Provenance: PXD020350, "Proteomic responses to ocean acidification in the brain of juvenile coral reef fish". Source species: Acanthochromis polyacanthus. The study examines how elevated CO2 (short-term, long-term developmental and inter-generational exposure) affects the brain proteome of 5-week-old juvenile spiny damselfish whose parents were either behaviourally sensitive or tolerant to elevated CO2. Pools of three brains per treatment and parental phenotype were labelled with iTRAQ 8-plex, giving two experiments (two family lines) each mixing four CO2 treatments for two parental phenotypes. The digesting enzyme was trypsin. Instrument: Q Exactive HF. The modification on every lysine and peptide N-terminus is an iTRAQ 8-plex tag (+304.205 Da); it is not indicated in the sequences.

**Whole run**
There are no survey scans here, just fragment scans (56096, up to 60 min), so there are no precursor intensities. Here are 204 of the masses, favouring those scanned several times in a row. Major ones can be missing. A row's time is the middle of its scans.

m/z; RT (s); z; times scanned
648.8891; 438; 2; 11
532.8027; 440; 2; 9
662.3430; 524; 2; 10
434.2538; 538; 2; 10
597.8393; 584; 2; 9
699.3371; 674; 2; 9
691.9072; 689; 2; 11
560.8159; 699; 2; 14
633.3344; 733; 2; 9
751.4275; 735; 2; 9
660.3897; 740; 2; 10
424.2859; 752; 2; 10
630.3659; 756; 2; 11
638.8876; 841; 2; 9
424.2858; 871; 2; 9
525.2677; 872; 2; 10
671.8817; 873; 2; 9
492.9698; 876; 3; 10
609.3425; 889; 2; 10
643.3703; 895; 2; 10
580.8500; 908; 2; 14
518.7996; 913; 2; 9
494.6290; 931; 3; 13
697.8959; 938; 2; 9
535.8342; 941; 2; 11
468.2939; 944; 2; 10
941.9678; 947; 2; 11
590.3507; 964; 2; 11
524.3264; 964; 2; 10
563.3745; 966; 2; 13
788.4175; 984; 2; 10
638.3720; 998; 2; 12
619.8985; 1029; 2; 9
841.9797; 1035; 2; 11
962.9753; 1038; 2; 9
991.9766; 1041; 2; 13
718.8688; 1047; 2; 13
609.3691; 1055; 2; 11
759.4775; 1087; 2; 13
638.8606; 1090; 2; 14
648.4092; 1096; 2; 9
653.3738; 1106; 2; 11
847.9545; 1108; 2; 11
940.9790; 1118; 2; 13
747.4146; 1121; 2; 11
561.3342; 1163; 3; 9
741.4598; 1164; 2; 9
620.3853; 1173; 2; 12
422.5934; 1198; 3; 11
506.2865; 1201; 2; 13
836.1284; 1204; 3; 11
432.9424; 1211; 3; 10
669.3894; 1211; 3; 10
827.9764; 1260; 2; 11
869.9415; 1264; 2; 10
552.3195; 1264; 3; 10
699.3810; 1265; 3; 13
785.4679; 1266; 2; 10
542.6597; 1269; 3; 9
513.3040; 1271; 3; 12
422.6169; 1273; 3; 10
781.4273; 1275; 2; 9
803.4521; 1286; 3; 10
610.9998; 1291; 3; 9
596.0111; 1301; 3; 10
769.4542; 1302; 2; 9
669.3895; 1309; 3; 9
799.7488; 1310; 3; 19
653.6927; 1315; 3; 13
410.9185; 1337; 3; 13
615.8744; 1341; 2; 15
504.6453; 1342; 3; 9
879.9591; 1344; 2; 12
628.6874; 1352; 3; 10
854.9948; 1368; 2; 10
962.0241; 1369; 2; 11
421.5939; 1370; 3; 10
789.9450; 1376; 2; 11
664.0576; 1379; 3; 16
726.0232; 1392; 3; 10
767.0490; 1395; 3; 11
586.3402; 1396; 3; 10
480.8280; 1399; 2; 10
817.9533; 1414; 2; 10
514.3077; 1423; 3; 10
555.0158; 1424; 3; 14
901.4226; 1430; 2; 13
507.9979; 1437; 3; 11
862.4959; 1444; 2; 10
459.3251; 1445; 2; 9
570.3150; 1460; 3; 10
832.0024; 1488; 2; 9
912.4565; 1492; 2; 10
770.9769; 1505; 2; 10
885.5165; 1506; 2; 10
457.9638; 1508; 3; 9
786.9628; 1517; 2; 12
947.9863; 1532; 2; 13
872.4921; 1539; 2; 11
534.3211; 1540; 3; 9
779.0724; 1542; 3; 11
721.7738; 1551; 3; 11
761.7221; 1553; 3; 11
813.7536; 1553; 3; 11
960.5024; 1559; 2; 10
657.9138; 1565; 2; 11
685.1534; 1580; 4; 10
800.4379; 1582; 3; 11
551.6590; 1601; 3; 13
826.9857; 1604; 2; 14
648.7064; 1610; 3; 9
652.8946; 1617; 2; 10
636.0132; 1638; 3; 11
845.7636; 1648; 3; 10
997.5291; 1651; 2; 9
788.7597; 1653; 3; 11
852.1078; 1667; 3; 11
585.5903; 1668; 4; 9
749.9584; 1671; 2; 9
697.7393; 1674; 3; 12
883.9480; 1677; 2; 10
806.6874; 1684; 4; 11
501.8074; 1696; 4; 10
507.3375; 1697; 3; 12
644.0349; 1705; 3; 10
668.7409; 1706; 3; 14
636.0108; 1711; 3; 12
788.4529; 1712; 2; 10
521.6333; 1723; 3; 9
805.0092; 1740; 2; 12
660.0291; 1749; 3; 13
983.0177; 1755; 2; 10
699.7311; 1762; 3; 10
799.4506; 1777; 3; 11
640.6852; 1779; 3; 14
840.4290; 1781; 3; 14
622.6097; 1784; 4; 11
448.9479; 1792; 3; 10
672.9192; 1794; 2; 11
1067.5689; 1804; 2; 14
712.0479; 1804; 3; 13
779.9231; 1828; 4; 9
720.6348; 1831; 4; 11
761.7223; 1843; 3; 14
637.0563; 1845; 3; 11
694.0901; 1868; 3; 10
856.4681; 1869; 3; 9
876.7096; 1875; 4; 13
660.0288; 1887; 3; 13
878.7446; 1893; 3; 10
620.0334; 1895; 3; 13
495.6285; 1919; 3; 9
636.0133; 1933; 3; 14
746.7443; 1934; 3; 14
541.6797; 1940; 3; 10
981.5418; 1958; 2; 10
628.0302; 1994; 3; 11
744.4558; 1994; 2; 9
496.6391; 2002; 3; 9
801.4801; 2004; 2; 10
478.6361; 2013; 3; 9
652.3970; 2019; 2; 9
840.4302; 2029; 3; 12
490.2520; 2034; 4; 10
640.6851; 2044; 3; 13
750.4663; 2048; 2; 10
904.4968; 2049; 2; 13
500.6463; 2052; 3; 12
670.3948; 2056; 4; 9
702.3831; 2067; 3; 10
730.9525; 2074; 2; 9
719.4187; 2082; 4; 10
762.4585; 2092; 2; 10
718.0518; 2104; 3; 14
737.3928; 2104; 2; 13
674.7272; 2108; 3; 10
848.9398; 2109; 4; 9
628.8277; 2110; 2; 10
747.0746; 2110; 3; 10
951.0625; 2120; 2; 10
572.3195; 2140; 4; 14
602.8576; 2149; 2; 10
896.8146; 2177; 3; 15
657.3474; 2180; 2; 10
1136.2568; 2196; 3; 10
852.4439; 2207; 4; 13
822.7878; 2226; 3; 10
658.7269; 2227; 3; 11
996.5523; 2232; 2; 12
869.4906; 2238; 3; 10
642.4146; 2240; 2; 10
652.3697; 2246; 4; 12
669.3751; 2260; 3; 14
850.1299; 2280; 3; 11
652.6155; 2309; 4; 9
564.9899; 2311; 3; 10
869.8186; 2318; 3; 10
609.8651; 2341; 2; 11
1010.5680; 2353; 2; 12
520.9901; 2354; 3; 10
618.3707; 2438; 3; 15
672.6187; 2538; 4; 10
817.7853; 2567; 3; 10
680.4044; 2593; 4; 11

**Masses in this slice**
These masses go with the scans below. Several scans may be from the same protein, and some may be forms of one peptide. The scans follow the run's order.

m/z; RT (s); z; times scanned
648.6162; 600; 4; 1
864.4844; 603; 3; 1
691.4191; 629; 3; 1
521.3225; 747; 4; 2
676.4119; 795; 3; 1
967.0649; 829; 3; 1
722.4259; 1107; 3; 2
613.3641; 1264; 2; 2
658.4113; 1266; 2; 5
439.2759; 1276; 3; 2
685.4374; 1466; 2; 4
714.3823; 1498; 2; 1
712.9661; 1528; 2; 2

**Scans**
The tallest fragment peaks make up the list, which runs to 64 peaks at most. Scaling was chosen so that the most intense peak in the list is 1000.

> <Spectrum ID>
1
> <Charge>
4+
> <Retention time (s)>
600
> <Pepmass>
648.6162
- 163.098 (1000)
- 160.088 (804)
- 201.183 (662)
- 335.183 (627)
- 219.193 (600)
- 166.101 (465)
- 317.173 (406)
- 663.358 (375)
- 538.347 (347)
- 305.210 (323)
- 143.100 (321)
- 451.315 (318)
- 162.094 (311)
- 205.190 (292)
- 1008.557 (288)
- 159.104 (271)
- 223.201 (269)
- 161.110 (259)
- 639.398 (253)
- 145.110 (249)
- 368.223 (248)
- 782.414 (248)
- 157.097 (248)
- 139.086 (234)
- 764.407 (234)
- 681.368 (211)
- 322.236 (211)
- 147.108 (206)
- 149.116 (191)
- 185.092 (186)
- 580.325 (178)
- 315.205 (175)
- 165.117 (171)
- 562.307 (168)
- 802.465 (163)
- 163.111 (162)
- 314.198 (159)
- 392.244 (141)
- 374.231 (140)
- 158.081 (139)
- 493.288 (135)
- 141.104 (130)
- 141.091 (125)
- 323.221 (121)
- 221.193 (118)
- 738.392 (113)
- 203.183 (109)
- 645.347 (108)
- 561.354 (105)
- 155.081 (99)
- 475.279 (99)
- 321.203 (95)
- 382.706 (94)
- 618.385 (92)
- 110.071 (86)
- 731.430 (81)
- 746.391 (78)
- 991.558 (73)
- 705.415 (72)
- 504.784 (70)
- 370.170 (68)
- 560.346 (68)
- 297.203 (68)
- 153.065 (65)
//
Ions assigned:
m/z 451.32: y1 +K
m/z 538.35: y2 +S
m/z 639.40: y3 +T
m/z 1008.56: y7
m/z 504.78: y7++
m/z 392.24: b1 +S
m/z 493.29: b2 +T
m/z 580.33: b3 +S
m/z 681.37: b4 +T
m/z 782.41: b5 +T
m/z 475.28: b2-H2O
m/z 562.31: b3-H2O
m/z 663.36: b4-H2O
m/z 764.41: b5-H2O
m/z 370.17: internal PGSQ
m/z 618.39: internal GGKA
m/z 731.43: internal PSGGK
m/z 802.47: internal PSGGKA
m/z 305.21: intact tag
Best candidate: STSTTPSGGKAPGSQTSK (prob. 0.99)
Source protein: Microtubule-associated protein futsch-like (A0A3Q1I1K9)

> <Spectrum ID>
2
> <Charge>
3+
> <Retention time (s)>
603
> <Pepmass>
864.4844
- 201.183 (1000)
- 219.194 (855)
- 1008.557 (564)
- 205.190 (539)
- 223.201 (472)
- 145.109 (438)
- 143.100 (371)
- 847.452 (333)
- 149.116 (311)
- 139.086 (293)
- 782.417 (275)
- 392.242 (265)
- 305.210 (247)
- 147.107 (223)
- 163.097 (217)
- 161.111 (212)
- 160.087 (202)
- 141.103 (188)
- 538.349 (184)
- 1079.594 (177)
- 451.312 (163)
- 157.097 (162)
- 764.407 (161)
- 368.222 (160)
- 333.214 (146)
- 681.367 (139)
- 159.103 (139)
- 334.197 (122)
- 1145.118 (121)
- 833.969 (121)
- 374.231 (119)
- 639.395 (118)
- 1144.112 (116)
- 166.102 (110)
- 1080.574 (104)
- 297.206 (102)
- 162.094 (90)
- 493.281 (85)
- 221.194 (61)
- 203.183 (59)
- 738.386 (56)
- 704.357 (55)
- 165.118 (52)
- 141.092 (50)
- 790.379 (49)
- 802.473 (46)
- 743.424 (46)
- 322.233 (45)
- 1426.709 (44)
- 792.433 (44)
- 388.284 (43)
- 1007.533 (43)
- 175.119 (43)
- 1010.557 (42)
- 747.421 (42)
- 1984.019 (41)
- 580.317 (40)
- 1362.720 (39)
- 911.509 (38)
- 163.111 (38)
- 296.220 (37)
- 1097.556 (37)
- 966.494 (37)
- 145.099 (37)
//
Same neutral mass as scan 1, in a different charge state and at about the same time. The peaks in common include that scan's b2, b3, b4, b5, y1, y2, y3 and y7.
Ions assigned:
m/z 451.31: y1 +K
m/z 538.35: y2 +S
m/z 639.40: y3 +T
m/z 911.51: y6 +GSQ
m/z 1008.56: y7 +P
m/z 1079.59: y8 +A
m/z 392.24: b1 +S
m/z 493.28: b2 +T
m/z 580.32: b3 +S
m/z 681.37: b4 +T
m/z 782.42: b5 +T
m/z 966.49: b7 +PS
m/z 792.43: b11++
m/z 764.41: b5-H2O
m/z 802.47: internal PSGGKA
m/z 305.21: intact tag
Best candidate: STSTTPSGGKAPGSQTSK (prob. 0.99)
Source protein: Microtubule-associated protein futsch-like (A0A3Q1I1K9)

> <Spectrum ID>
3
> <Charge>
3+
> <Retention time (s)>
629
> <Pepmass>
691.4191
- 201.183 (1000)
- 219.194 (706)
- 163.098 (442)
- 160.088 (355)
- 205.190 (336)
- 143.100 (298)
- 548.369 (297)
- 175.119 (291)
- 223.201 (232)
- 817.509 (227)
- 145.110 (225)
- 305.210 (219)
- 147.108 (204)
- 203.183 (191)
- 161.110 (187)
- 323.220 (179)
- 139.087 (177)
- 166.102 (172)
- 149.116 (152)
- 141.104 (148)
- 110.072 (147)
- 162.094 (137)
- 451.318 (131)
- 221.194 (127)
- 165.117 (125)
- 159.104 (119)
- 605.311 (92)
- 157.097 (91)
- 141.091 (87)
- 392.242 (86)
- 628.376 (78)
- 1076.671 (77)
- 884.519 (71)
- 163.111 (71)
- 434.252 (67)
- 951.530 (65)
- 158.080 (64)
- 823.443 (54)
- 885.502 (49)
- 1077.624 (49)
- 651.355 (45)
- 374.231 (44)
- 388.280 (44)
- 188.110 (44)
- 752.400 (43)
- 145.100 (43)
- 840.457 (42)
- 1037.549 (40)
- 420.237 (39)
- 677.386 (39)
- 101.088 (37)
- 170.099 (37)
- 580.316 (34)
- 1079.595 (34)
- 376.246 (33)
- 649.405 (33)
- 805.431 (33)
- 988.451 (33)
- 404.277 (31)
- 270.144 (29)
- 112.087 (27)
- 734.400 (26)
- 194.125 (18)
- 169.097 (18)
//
Ions assigned:
m/z 451.32: y1 +K
m/z 548.37: y2 +P
m/z 817.51: y5 +PAT
m/z 392.24: b1 +S
m/z 580.32: b3 +ST
m/z 651.36: b4 +A
m/z 752.40: b5 +T
m/z 823.44: b6 +A
m/z 628.38: b7++ +K
m/z 734.40: b5-H2O
m/z 805.43: b6-H2O
m/z 305.21: intact tag
Best candidate: SSTATAKPATPK (prob. 0.90)
Source protein: Microtubule-associated protein futsch-like (A0A3Q1I1K9)

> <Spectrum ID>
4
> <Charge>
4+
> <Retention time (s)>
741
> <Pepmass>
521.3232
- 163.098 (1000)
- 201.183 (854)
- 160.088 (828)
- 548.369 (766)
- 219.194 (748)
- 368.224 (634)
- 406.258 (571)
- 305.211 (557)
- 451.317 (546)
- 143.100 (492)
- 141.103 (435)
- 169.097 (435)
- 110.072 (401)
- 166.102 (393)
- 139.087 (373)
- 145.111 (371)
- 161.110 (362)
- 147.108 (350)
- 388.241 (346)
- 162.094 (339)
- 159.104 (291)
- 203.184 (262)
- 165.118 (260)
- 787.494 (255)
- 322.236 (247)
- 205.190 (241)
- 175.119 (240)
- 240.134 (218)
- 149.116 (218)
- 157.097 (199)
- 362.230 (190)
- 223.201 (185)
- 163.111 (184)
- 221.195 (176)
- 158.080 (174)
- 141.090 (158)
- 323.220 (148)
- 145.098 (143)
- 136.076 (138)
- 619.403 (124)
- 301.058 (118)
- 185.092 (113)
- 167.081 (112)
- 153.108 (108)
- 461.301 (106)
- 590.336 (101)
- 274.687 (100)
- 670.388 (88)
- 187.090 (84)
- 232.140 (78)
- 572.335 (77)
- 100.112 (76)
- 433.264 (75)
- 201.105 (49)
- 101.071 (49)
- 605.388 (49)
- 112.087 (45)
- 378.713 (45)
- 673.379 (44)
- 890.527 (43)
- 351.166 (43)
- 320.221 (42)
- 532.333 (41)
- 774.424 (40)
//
Ions assigned:
m/z 451.32: y1 +K
m/z 548.37: y2 +P
m/z 274.69: y2++
m/z 619.40: y3 +A
m/z 787.49: y5 +PA
m/z 406.26: b1 +T
m/z 590.34: b3 +PS
m/z 572.34: b3-H2O
m/z 673.38: b4-H2O
m/z 774.42: b5-H2O
m/z 305.21: intact tag
Best candidate: TPSTTAKPAAPK (prob. 0.99)
Source protein: Microtubule-associated protein futsch-like (A0A3Q1I1K9)

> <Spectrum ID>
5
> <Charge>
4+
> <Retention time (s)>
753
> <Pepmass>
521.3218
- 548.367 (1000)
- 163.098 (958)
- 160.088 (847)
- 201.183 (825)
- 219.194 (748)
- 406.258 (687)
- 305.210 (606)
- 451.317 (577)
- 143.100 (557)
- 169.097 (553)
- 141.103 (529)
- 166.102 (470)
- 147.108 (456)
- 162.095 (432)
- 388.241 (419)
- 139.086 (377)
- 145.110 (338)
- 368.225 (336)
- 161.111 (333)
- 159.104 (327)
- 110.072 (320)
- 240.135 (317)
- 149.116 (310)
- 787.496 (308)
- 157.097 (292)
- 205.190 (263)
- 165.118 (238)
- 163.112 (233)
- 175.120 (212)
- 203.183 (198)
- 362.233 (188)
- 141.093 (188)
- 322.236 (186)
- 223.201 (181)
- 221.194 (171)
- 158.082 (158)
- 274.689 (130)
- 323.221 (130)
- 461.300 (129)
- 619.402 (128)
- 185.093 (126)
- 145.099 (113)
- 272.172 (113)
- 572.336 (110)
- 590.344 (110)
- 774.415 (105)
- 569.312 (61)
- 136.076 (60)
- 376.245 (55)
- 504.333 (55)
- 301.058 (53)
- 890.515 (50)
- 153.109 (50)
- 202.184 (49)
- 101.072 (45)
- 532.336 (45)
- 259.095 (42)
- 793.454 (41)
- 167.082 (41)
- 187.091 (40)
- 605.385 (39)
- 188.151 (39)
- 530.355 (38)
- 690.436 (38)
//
Same precursor as scan 4 and at about the same time. The peaks in common include scan 4's b1, b3, y1, y2, y2++, y3 and y5.
Ions assigned:
m/z 451.32: y1 +K
m/z 548.37: y2 +P
m/z 274.69: y2++
m/z 619.40: y3 +A
m/z 690.44: y4 +A
m/z 787.50: y5 +P
m/z 406.26: b1 +T
m/z 590.34: b3 +PS
m/z 530.36: y2-H2O
m/z 572.34: b3-H2O
m/z 774.42: b5-H2O
m/z 305.21: intact tag
Best candidate: TPSTTAKPAAPK (prob. 0.99)
Source protein: Microtubule-associated protein futsch-like (A0A3Q1I1K9)

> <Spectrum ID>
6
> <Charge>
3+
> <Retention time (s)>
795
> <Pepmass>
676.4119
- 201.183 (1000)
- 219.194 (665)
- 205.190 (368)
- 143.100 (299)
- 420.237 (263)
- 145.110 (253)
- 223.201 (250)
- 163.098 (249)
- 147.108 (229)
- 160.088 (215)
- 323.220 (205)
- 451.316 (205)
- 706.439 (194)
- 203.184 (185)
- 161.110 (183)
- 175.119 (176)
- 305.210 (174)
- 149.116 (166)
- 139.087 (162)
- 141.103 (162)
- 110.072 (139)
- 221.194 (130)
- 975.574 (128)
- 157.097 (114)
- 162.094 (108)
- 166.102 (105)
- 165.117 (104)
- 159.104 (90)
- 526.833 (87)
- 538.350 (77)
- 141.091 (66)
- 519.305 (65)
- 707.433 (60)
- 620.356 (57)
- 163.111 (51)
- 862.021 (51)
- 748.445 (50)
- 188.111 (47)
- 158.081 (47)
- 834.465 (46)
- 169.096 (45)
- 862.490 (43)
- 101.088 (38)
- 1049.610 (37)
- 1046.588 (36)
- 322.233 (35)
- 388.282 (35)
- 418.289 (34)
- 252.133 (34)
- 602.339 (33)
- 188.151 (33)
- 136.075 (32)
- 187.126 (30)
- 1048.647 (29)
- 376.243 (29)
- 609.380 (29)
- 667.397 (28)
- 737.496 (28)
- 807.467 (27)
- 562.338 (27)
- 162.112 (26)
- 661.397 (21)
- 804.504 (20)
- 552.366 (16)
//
Ions assigned:
m/z 451.32: y1 +K
m/z 538.35: y2 +S
m/z 609.38: y3 +A
m/z 706.44: y4 +P
m/z 975.57: y7 +PAT
m/z 804.50: y10++ +VTK
m/z 420.24: b1 +D
m/z 519.31: b2 +V
m/z 620.36: b3 +T
m/z 526.83: b4++ +K
m/z 661.40: b7++ +PAT
m/z 602.34: b3-H2O
m/z 305.21: intact tag
Best candidate: DVTKPATPASK (prob. 0.90)
Source protein: Microtubule-associated protein futsch-like (A0A3Q1I1K9)

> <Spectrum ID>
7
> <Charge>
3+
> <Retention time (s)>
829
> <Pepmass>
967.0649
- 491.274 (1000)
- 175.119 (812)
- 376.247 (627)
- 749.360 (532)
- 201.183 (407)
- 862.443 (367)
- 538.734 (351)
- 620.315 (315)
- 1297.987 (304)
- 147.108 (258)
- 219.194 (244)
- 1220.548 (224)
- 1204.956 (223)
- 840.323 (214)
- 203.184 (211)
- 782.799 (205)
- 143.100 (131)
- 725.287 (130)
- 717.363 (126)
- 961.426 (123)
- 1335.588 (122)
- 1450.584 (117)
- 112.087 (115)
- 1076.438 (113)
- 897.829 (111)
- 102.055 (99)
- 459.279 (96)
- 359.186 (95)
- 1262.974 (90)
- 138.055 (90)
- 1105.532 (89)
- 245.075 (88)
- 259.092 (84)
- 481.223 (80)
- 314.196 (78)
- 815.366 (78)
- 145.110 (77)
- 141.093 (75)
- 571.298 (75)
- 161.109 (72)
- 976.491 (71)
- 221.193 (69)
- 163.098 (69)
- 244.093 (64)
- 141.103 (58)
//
Ions assigned:
m/z 175.12: y1 +R
m/z 459.28: y3 +QR
m/z 717.36: y5 +EE
m/z 359.19: y5++
m/z 961.43: y7 +ED
m/z 481.22: y7++
m/z 538.73: y8++ +D
m/z 725.29: y11++ +EED
m/z 782.80: y12++ +D
m/z 840.32: y13++ +D
m/z 897.83: y14++ +D
m/z 1204.96: y19++
m/z 376.25: b1 +A
m/z 491.27: b2 +D
m/z 620.32: b3 +E
m/z 749.36: b4 +E
m/z 862.44: b5 +I
m/z 976.49: b6 +N
m/z 1105.53: b7 +E
m/z 1220.55: b8 +D
m/z 1335.59: b9 +D
m/z 1450.58: b10 +D
m/z 314.20: y2-NH3
m/z 571.30: y4-NH3
m/z 815.37: y6-NH3
m/z 244.09: internal NE
m/z 245.08: internal DE
m/z 259.09: internal EE
m/z 102.06: Imm-E
m/z 112.09: Imm-R-NH3
Best candidate: ADEEINEDDDEEDDEDEEQRR (prob. 0.99)
Source protein: Microtubule-associated protein futsch-like (A0A3Q1I1K9)

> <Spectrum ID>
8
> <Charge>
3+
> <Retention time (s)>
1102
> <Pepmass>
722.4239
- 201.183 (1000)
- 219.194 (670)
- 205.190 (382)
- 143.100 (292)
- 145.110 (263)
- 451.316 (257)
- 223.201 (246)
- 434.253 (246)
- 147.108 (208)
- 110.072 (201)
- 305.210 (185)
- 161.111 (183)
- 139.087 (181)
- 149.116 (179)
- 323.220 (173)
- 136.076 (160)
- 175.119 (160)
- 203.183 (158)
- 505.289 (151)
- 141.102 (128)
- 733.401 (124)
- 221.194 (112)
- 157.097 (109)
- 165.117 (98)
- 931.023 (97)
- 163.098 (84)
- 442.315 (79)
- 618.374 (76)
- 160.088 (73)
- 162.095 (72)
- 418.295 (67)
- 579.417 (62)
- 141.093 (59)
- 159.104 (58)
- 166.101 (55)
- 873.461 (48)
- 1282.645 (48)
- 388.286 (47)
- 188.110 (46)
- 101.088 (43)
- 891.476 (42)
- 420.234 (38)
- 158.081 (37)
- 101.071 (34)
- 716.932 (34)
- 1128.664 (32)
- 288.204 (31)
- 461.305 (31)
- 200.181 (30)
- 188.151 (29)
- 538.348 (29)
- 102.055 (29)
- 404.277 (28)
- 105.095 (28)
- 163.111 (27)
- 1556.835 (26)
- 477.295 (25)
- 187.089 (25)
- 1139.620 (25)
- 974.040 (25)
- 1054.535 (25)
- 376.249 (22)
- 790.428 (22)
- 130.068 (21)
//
Ions assigned:
m/z 451.32: y1 +K
m/z 442.32: y2++ +K
m/z 716.93: y7++
m/z 434.25: b1 +E
m/z 505.29: b2 +A
m/z 618.37: b3 +I
m/z 733.40: b4 +D
m/z 790.43: b5 +G
m/z 891.48: b6 +T
m/z 1054.54: b7 +Y
m/z 1282.65: b9 +ID
m/z 873.46: b6-H2O
m/z 477.30: a2
m/z 102.06: Imm-E
m/z 136.08: Imm-Y
m/z 305.21: intact tag
Best candidate: EAIDGTYIDKK (prob. 0.99)
Source protein: Small ribosomal subunit protein uS17 (A0A3Q1GV26)

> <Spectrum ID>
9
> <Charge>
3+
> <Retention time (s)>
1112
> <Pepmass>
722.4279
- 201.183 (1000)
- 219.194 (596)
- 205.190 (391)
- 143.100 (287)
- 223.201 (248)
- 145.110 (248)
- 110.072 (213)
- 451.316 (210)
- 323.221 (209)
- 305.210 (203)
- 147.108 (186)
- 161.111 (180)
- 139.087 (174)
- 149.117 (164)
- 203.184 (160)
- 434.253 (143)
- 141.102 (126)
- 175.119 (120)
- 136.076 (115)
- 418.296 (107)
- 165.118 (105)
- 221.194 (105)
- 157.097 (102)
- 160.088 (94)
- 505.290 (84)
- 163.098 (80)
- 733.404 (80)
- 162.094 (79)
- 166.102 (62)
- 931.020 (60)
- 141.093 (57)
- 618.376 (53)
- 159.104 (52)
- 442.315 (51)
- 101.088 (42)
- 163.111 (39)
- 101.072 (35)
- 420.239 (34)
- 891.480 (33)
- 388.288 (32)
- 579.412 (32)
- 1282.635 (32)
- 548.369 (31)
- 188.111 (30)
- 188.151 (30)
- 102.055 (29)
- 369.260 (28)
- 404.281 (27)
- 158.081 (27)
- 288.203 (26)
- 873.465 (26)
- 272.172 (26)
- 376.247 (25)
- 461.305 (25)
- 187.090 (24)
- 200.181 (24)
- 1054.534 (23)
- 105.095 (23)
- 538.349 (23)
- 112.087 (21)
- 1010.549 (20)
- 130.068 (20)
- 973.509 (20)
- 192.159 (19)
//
Same precursor as scan 8 and at about the same time. Shared peaks include scan 8's b2, b3, b4, b6, b7, b9, y1 and y2++.
Ions assigned:
m/z 451.32: y1 +K
m/z 442.32: y2++ +K
m/z 434.25: b1 +E
m/z 505.29: b2 +A
m/z 618.38: b3 +I
m/z 733.40: b4 +D
m/z 891.48: b6 +GT
m/z 1054.53: b7 +Y
m/z 1282.64: b9 +ID
m/z 873.47: b6-H2O
m/z 102.06: Imm-E
m/z 136.08: Imm-Y
m/z 305.21: intact tag
Best candidate: EAIDGTYIDKK (prob. 0.90)
Source protein: Small ribosomal subunit protein uS17 (A0A3Q1GV26)

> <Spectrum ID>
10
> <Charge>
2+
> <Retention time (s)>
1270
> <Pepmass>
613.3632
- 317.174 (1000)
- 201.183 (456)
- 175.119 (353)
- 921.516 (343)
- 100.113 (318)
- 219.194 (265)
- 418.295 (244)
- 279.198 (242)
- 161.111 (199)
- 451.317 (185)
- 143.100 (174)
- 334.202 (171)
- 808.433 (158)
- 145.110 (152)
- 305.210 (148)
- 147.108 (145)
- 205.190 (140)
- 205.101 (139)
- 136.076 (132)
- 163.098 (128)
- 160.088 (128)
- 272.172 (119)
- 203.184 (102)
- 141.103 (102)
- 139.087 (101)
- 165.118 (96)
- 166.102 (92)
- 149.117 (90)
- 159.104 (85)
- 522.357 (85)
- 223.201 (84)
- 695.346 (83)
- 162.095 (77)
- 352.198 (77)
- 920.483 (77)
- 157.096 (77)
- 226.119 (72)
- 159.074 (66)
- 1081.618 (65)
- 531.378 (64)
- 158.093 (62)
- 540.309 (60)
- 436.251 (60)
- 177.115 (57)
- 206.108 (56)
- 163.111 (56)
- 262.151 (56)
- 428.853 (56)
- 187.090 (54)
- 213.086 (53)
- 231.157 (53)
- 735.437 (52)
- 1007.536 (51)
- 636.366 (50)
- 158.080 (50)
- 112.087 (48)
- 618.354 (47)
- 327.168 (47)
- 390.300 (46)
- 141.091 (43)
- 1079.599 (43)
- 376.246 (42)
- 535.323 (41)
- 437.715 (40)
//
Ions assigned:
m/z 175.12: y1 +R
m/z 695.35: y6
m/z 808.43: y7 +L
m/z 418.30: b1 +L
m/z 531.38: b2 +L
m/z 158.09: y1-NH3
m/z 390.30: a1
m/z 112.09: Imm-R-NH3
m/z 136.08: Imm-Y
m/z 305.21: intact tag
Best candidate: LLTYNAAR (prob. 0.90)
Source protein: Short/branched chain specific acyl-CoA dehydrogenase, mitochondrial (A0A3Q1FG49)

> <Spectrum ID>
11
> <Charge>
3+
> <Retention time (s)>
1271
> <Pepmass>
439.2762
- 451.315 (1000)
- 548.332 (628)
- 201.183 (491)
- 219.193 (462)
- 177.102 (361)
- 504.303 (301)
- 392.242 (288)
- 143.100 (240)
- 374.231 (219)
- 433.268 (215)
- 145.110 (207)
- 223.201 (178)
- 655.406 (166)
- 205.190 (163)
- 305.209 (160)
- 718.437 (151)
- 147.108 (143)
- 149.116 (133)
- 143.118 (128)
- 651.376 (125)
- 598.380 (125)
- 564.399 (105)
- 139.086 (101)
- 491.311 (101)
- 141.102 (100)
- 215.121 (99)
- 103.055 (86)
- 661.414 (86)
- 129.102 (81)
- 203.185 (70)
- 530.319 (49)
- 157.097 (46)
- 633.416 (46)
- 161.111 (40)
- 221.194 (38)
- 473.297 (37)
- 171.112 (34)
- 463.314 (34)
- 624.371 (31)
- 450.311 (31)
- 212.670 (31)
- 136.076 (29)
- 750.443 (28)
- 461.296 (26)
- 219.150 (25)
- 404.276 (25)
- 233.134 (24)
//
Ions assigned:
m/z 451.32: y1 +K
m/z 598.38: y2 +F
m/z 655.41: y3 +G
m/z 392.24: b1 +S
m/z 491.31: b2 +V
m/z 548.33: b3 +G
m/z 661.41: b4 +L
m/z 718.44: b5 +G
m/z 473.30: b2-H2O
m/z 530.32: b3-H2O
m/z 463.31: a2
m/z 633.42: a4
m/z 433.27: parent-H2O+++
m/z 305.21: intact tag
Best candidate: SVGLGFK (prob. 0.99)
Source protein: Small ribosomal subunit protein uS17 (A0A3Q1GV26)

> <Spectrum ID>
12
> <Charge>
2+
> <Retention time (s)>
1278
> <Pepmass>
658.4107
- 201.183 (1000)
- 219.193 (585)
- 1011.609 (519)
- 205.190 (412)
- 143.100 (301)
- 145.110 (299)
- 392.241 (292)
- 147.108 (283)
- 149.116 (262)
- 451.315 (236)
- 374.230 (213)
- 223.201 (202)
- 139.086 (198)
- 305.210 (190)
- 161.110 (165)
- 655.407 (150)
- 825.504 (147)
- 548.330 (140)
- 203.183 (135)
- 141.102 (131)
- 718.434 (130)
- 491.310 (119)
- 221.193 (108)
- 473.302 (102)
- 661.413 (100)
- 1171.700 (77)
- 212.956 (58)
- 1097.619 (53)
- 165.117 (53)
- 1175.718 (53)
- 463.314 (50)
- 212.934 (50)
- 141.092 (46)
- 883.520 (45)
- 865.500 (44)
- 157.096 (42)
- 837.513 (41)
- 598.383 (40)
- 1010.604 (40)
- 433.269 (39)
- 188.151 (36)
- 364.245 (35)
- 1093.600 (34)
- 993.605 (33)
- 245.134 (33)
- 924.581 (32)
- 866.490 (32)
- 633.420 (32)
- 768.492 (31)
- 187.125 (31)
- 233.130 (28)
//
Same neutral mass as scan 11, in a different charge state and at about the same time. The peaks in common include that scan's b1, b2, b3, b4, b5, y1, y2 and y3.
Ions assigned:
m/z 451.32: y1 +K
m/z 598.38: y2 +F
m/z 655.41: y3 +G
m/z 768.49: y4 +L
m/z 825.50: y5 +G
m/z 924.58: y6 +V
m/z 392.24: b1 +S
m/z 491.31: b2 +V
m/z 548.33: b3 +G
m/z 661.41: b4 +L
m/z 718.43: b5 +G
m/z 865.50: b6 +F
m/z 473.30: b2-H2O
m/z 364.25: a1
m/z 463.31: a2
m/z 633.42: a4
m/z 837.51: a6
m/z 305.21: intact tag
Best candidate: SVGLGFK (prob. 0.99)
Source protein: Small ribosomal subunit protein uS17 (A0A3Q1GV26)

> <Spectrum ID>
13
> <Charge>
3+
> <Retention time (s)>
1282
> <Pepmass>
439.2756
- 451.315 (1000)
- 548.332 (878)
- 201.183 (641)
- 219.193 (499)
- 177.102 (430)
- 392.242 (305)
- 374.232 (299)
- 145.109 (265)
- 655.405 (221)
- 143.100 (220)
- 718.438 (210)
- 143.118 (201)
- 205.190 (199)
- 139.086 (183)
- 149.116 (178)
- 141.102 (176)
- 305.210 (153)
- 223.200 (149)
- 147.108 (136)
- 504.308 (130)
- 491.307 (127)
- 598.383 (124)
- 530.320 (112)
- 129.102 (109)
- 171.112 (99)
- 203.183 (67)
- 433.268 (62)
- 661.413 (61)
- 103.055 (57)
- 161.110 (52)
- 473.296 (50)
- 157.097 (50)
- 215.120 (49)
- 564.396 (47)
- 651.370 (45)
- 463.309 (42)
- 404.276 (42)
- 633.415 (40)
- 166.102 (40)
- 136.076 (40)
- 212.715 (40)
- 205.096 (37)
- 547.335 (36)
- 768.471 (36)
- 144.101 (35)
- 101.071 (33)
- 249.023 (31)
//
The same precursor as scan 11 and at about the same time. Recurring here: that scan's b1, b2, b3, b4, b5, y1, y2 and y3.
Ions assigned:
m/z 451.32: y1 +K
m/z 598.38: y2 +F
m/z 655.41: y3 +G
m/z 392.24: b1 +S
m/z 491.31: b2 +V
m/z 548.33: b3 +G
m/z 661.41: b4 +L
m/z 718.44: b5 +G
m/z 473.30: b2-H2O
m/z 530.32: b3-H2O
m/z 633.42: a4
m/z 433.27: parent-H2O+++
m/z 305.21: intact tag
Best candidate: SVGLGFK (prob. 0.99)
Source protein: Small ribosomal subunit protein uS17 (A0A3Q1GV26)

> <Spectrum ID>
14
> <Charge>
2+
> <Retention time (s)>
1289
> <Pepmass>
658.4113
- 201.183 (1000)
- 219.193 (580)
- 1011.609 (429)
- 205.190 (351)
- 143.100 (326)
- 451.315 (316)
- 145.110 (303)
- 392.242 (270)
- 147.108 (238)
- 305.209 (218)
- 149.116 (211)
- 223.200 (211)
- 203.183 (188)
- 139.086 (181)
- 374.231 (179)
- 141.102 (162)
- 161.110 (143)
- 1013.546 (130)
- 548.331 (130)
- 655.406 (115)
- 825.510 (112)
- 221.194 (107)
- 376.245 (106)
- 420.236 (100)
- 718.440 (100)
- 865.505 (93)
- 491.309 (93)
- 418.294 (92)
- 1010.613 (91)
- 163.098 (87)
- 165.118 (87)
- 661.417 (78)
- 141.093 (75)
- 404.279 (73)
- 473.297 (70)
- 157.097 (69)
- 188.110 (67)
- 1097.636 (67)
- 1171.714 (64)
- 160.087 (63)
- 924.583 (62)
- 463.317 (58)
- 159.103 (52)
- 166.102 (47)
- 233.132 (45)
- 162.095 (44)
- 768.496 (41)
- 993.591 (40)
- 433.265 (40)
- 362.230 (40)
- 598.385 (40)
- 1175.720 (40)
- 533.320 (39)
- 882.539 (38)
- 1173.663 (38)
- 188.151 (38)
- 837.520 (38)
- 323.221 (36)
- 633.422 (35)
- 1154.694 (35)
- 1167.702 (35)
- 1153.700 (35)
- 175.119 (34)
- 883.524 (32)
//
Same precursor as scan 12 and at about the same time. The peaks in common include that scan's b5, b6, y1, y2, y3, y4, y5 and y6.
Ions assigned:
m/z 451.32: y1 +K
m/z 598.39: y2 +F
m/z 655.41: y3 +G
m/z 768.50: y4 +L
m/z 825.51: y5 +G
m/z 924.58: y6 +V
m/z 392.24: b1 +S
m/z 491.31: b2 +V
m/z 548.33: b3 +G
m/z 661.42: b4 +L
m/z 718.44: b5 +G
m/z 865.51: b6 +F
m/z 473.30: b2-H2O
m/z 463.32: a2
m/z 633.42: a4
m/z 305.21: intact tag
Best candidate: SVGLGFK (prob. 0.99)
Source protein: Small ribosomal subunit protein uS17 (A0A3Q1GV26)

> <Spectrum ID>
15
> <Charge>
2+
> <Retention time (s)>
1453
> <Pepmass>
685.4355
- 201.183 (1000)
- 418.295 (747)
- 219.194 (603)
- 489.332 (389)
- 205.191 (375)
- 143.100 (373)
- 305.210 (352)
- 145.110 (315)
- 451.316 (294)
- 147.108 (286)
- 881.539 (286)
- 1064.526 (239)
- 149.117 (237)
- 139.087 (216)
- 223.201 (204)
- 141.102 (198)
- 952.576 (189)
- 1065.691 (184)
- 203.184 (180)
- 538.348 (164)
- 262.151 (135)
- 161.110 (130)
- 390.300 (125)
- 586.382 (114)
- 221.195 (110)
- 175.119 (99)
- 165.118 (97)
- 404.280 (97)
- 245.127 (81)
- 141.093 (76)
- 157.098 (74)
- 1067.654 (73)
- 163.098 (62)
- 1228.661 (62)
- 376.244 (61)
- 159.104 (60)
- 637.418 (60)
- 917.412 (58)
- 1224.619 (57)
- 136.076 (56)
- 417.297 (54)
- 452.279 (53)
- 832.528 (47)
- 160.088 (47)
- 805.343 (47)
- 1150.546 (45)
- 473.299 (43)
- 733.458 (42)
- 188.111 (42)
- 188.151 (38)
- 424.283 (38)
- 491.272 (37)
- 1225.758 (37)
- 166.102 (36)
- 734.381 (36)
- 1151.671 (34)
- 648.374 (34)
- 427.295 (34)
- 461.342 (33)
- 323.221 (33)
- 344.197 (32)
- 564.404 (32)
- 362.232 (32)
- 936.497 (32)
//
Ions assigned:
m/z 451.32: y1 +K
m/z 538.35: y2 +S
m/z 637.42: y3 +V
m/z 881.54: y5 +PF
m/z 952.58: y6 +A
m/z 418.30: b1 +I
m/z 489.33: b2 +A
m/z 586.38: b3 +P
m/z 733.46: b4 +F
m/z 832.53: b5 +V
m/z 390.30: a1
m/z 461.34: a2
m/z 344.20: internal PFV
m/z 305.21: intact tag
Best candidate: IAPFVSK (prob. 0.99)
Source protein: Short/branched chain specific acyl-CoA dehydrogenase, mitochondrial (A0A3Q1FG49)

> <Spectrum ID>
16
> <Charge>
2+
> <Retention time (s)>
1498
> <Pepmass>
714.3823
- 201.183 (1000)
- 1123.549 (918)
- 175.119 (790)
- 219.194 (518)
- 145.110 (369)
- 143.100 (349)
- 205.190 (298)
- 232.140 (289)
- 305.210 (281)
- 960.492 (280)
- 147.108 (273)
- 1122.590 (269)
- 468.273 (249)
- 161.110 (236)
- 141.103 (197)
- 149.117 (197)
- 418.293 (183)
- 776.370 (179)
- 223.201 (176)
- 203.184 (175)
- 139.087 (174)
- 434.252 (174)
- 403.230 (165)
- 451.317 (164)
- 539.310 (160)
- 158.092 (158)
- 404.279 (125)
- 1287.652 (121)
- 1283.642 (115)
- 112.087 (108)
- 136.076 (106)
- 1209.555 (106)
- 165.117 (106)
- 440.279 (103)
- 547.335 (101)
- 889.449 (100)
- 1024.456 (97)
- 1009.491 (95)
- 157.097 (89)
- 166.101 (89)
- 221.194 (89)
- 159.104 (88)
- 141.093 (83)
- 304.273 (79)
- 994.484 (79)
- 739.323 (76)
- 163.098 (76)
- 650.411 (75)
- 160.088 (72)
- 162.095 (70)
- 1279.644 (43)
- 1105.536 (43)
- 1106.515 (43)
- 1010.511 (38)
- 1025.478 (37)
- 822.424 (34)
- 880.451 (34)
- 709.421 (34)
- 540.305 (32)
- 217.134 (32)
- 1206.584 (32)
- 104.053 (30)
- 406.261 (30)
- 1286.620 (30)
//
Ions assigned:
m/z 175.12: y1 +R
m/z 232.14: y2 +G
m/z 776.37: y7
m/z 889.45: y8 +I
m/z 960.49: y9 +A
m/z 468.27: b1 +Y
m/z 539.31: b2 +A
m/z 709.42: b4 +IG
m/z 158.09: y1-NH3
m/z 440.28: a1
m/z 104.05: Imm-M
m/z 112.09: Imm-R-NH3
m/z 136.08: Imm-Y
m/z 305.21: intact tag
Best candidate: YAIGMLNEGR (prob. 0.99)
Source protein: Short/branched chain specific acyl-CoA dehydrogenase, mitochondrial (A0A3Q1FG49)

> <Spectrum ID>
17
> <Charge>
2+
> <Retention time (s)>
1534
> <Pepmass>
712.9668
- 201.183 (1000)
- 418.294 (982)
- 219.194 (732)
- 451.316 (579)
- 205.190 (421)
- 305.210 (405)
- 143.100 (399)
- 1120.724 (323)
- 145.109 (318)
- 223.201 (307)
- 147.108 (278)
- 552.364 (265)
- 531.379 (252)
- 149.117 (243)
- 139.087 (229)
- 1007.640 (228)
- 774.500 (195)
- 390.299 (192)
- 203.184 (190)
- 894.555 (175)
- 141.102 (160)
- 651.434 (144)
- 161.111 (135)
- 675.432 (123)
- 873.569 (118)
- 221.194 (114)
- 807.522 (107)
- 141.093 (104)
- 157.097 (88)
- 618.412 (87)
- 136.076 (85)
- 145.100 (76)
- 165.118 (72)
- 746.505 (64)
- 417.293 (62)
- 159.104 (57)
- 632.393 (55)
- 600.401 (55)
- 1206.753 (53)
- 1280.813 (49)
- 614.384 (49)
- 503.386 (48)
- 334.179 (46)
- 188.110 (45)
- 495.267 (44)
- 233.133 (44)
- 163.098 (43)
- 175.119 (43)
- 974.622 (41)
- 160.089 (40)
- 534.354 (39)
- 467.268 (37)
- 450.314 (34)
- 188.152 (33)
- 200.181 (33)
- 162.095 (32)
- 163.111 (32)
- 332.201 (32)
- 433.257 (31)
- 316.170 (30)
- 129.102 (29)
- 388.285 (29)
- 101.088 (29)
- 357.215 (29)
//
Ions assigned:
m/z 451.32: y1 +K
m/z 552.36: y2 +T
m/z 651.43: y3 +V
m/z 807.52: y5 +GV
m/z 894.56: y6 +S
m/z 1007.64: y7 +L
m/z 418.29: b1 +I
m/z 531.38: b2 +L
m/z 618.41: b3 +S
m/z 675.43: b4 +G
m/z 774.50: b5 +V
m/z 873.57: b6 +V
m/z 974.62: b7 +T
m/z 534.35: y2-H2O
m/z 600.40: b3-H2O
m/z 390.30: a1
m/z 503.39: a2
m/z 746.51: a5
m/z 357.22: internal LSGV
m/z 305.21: intact tag
Best candidate: ILSGVVTK (prob. 0.99)
Source protein: Small ribosomal subunit protein uS17 (A0A3Q1GV26)

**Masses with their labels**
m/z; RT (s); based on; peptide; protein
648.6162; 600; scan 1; STSTTPSGGKAPGSQTSK; Microtubule-associated protein futsch-like (A0A3Q1I1K9)
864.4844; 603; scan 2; STSTTPSGGKAPGSQTSK; Microtubule-associated protein futsch-like (A0A3Q1I1K9)
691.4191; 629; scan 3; SSTATAKPATPK; Microtubule-associated protein futsch-like (A0A3Q1I1K9)
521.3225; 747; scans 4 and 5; TPSTTAKPAAPK; Microtubule-associated protein futsch-like (A0A3Q1I1K9)
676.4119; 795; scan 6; DVTKPATPASK; Microtubule-associated protein futsch-like (A0A3Q1I1K9)
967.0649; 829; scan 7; ADEEINEDDDEEDDEDEEQRR; Microtubule-associated protein futsch-like (A0A3Q1I1K9)
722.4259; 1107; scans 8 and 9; EAIDGTYIDKK; Small ribosomal subunit protein uS17 (A0A3Q1GV26)
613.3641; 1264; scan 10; LLTYNAAR; Short/branched chain specific acyl-CoA dehydrogenase, mitochondrial (A0A3Q1FG49)
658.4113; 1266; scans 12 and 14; SVGLGFK; Small ribosomal subunit protein uS17 (A0A3Q1GV26)
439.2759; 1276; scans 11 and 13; SVGLGFK; Small ribosomal subunit protein uS17 (A0A3Q1GV26)
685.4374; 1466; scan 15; IAPFVSK; Short/branched chain specific acyl-CoA dehydrogenase, mitochondrial (A0A3Q1FG49)
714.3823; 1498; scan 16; YAIGMLNEGR; Short/branched chain specific acyl-CoA dehydrogenase, mitochondrial (A0A3Q1FG49)
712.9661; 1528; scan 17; ILSGVVTK; Small ribosomal subunit protein uS17 (A0A3Q1GV26)

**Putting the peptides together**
- Scans 1, 2, 3, 4, 5, 6 and 7: 5 peptides of Microtubule-associated protein futsch-like (A0A3Q1I1K9). These scans cover residues 265-306, 314-324 and 728-748 of its 1650 residues.
- Scans 8, 9, 11, 12, 13, 14 and 17: 3 peptides of Small ribosomal subunit protein uS17 (A0A3Q1GV26). These scans cover residues 42-48, 52-62 and 75-82 of its 161 residues.
- Scans 10, 15 and 16: 3 peptides of Short/branched chain specific acyl-CoA dehydrogenase, mitochondrial (A0A3Q1FG49). These scans cover residues 80-86, 289-298 and 352-359 of its 438 residues.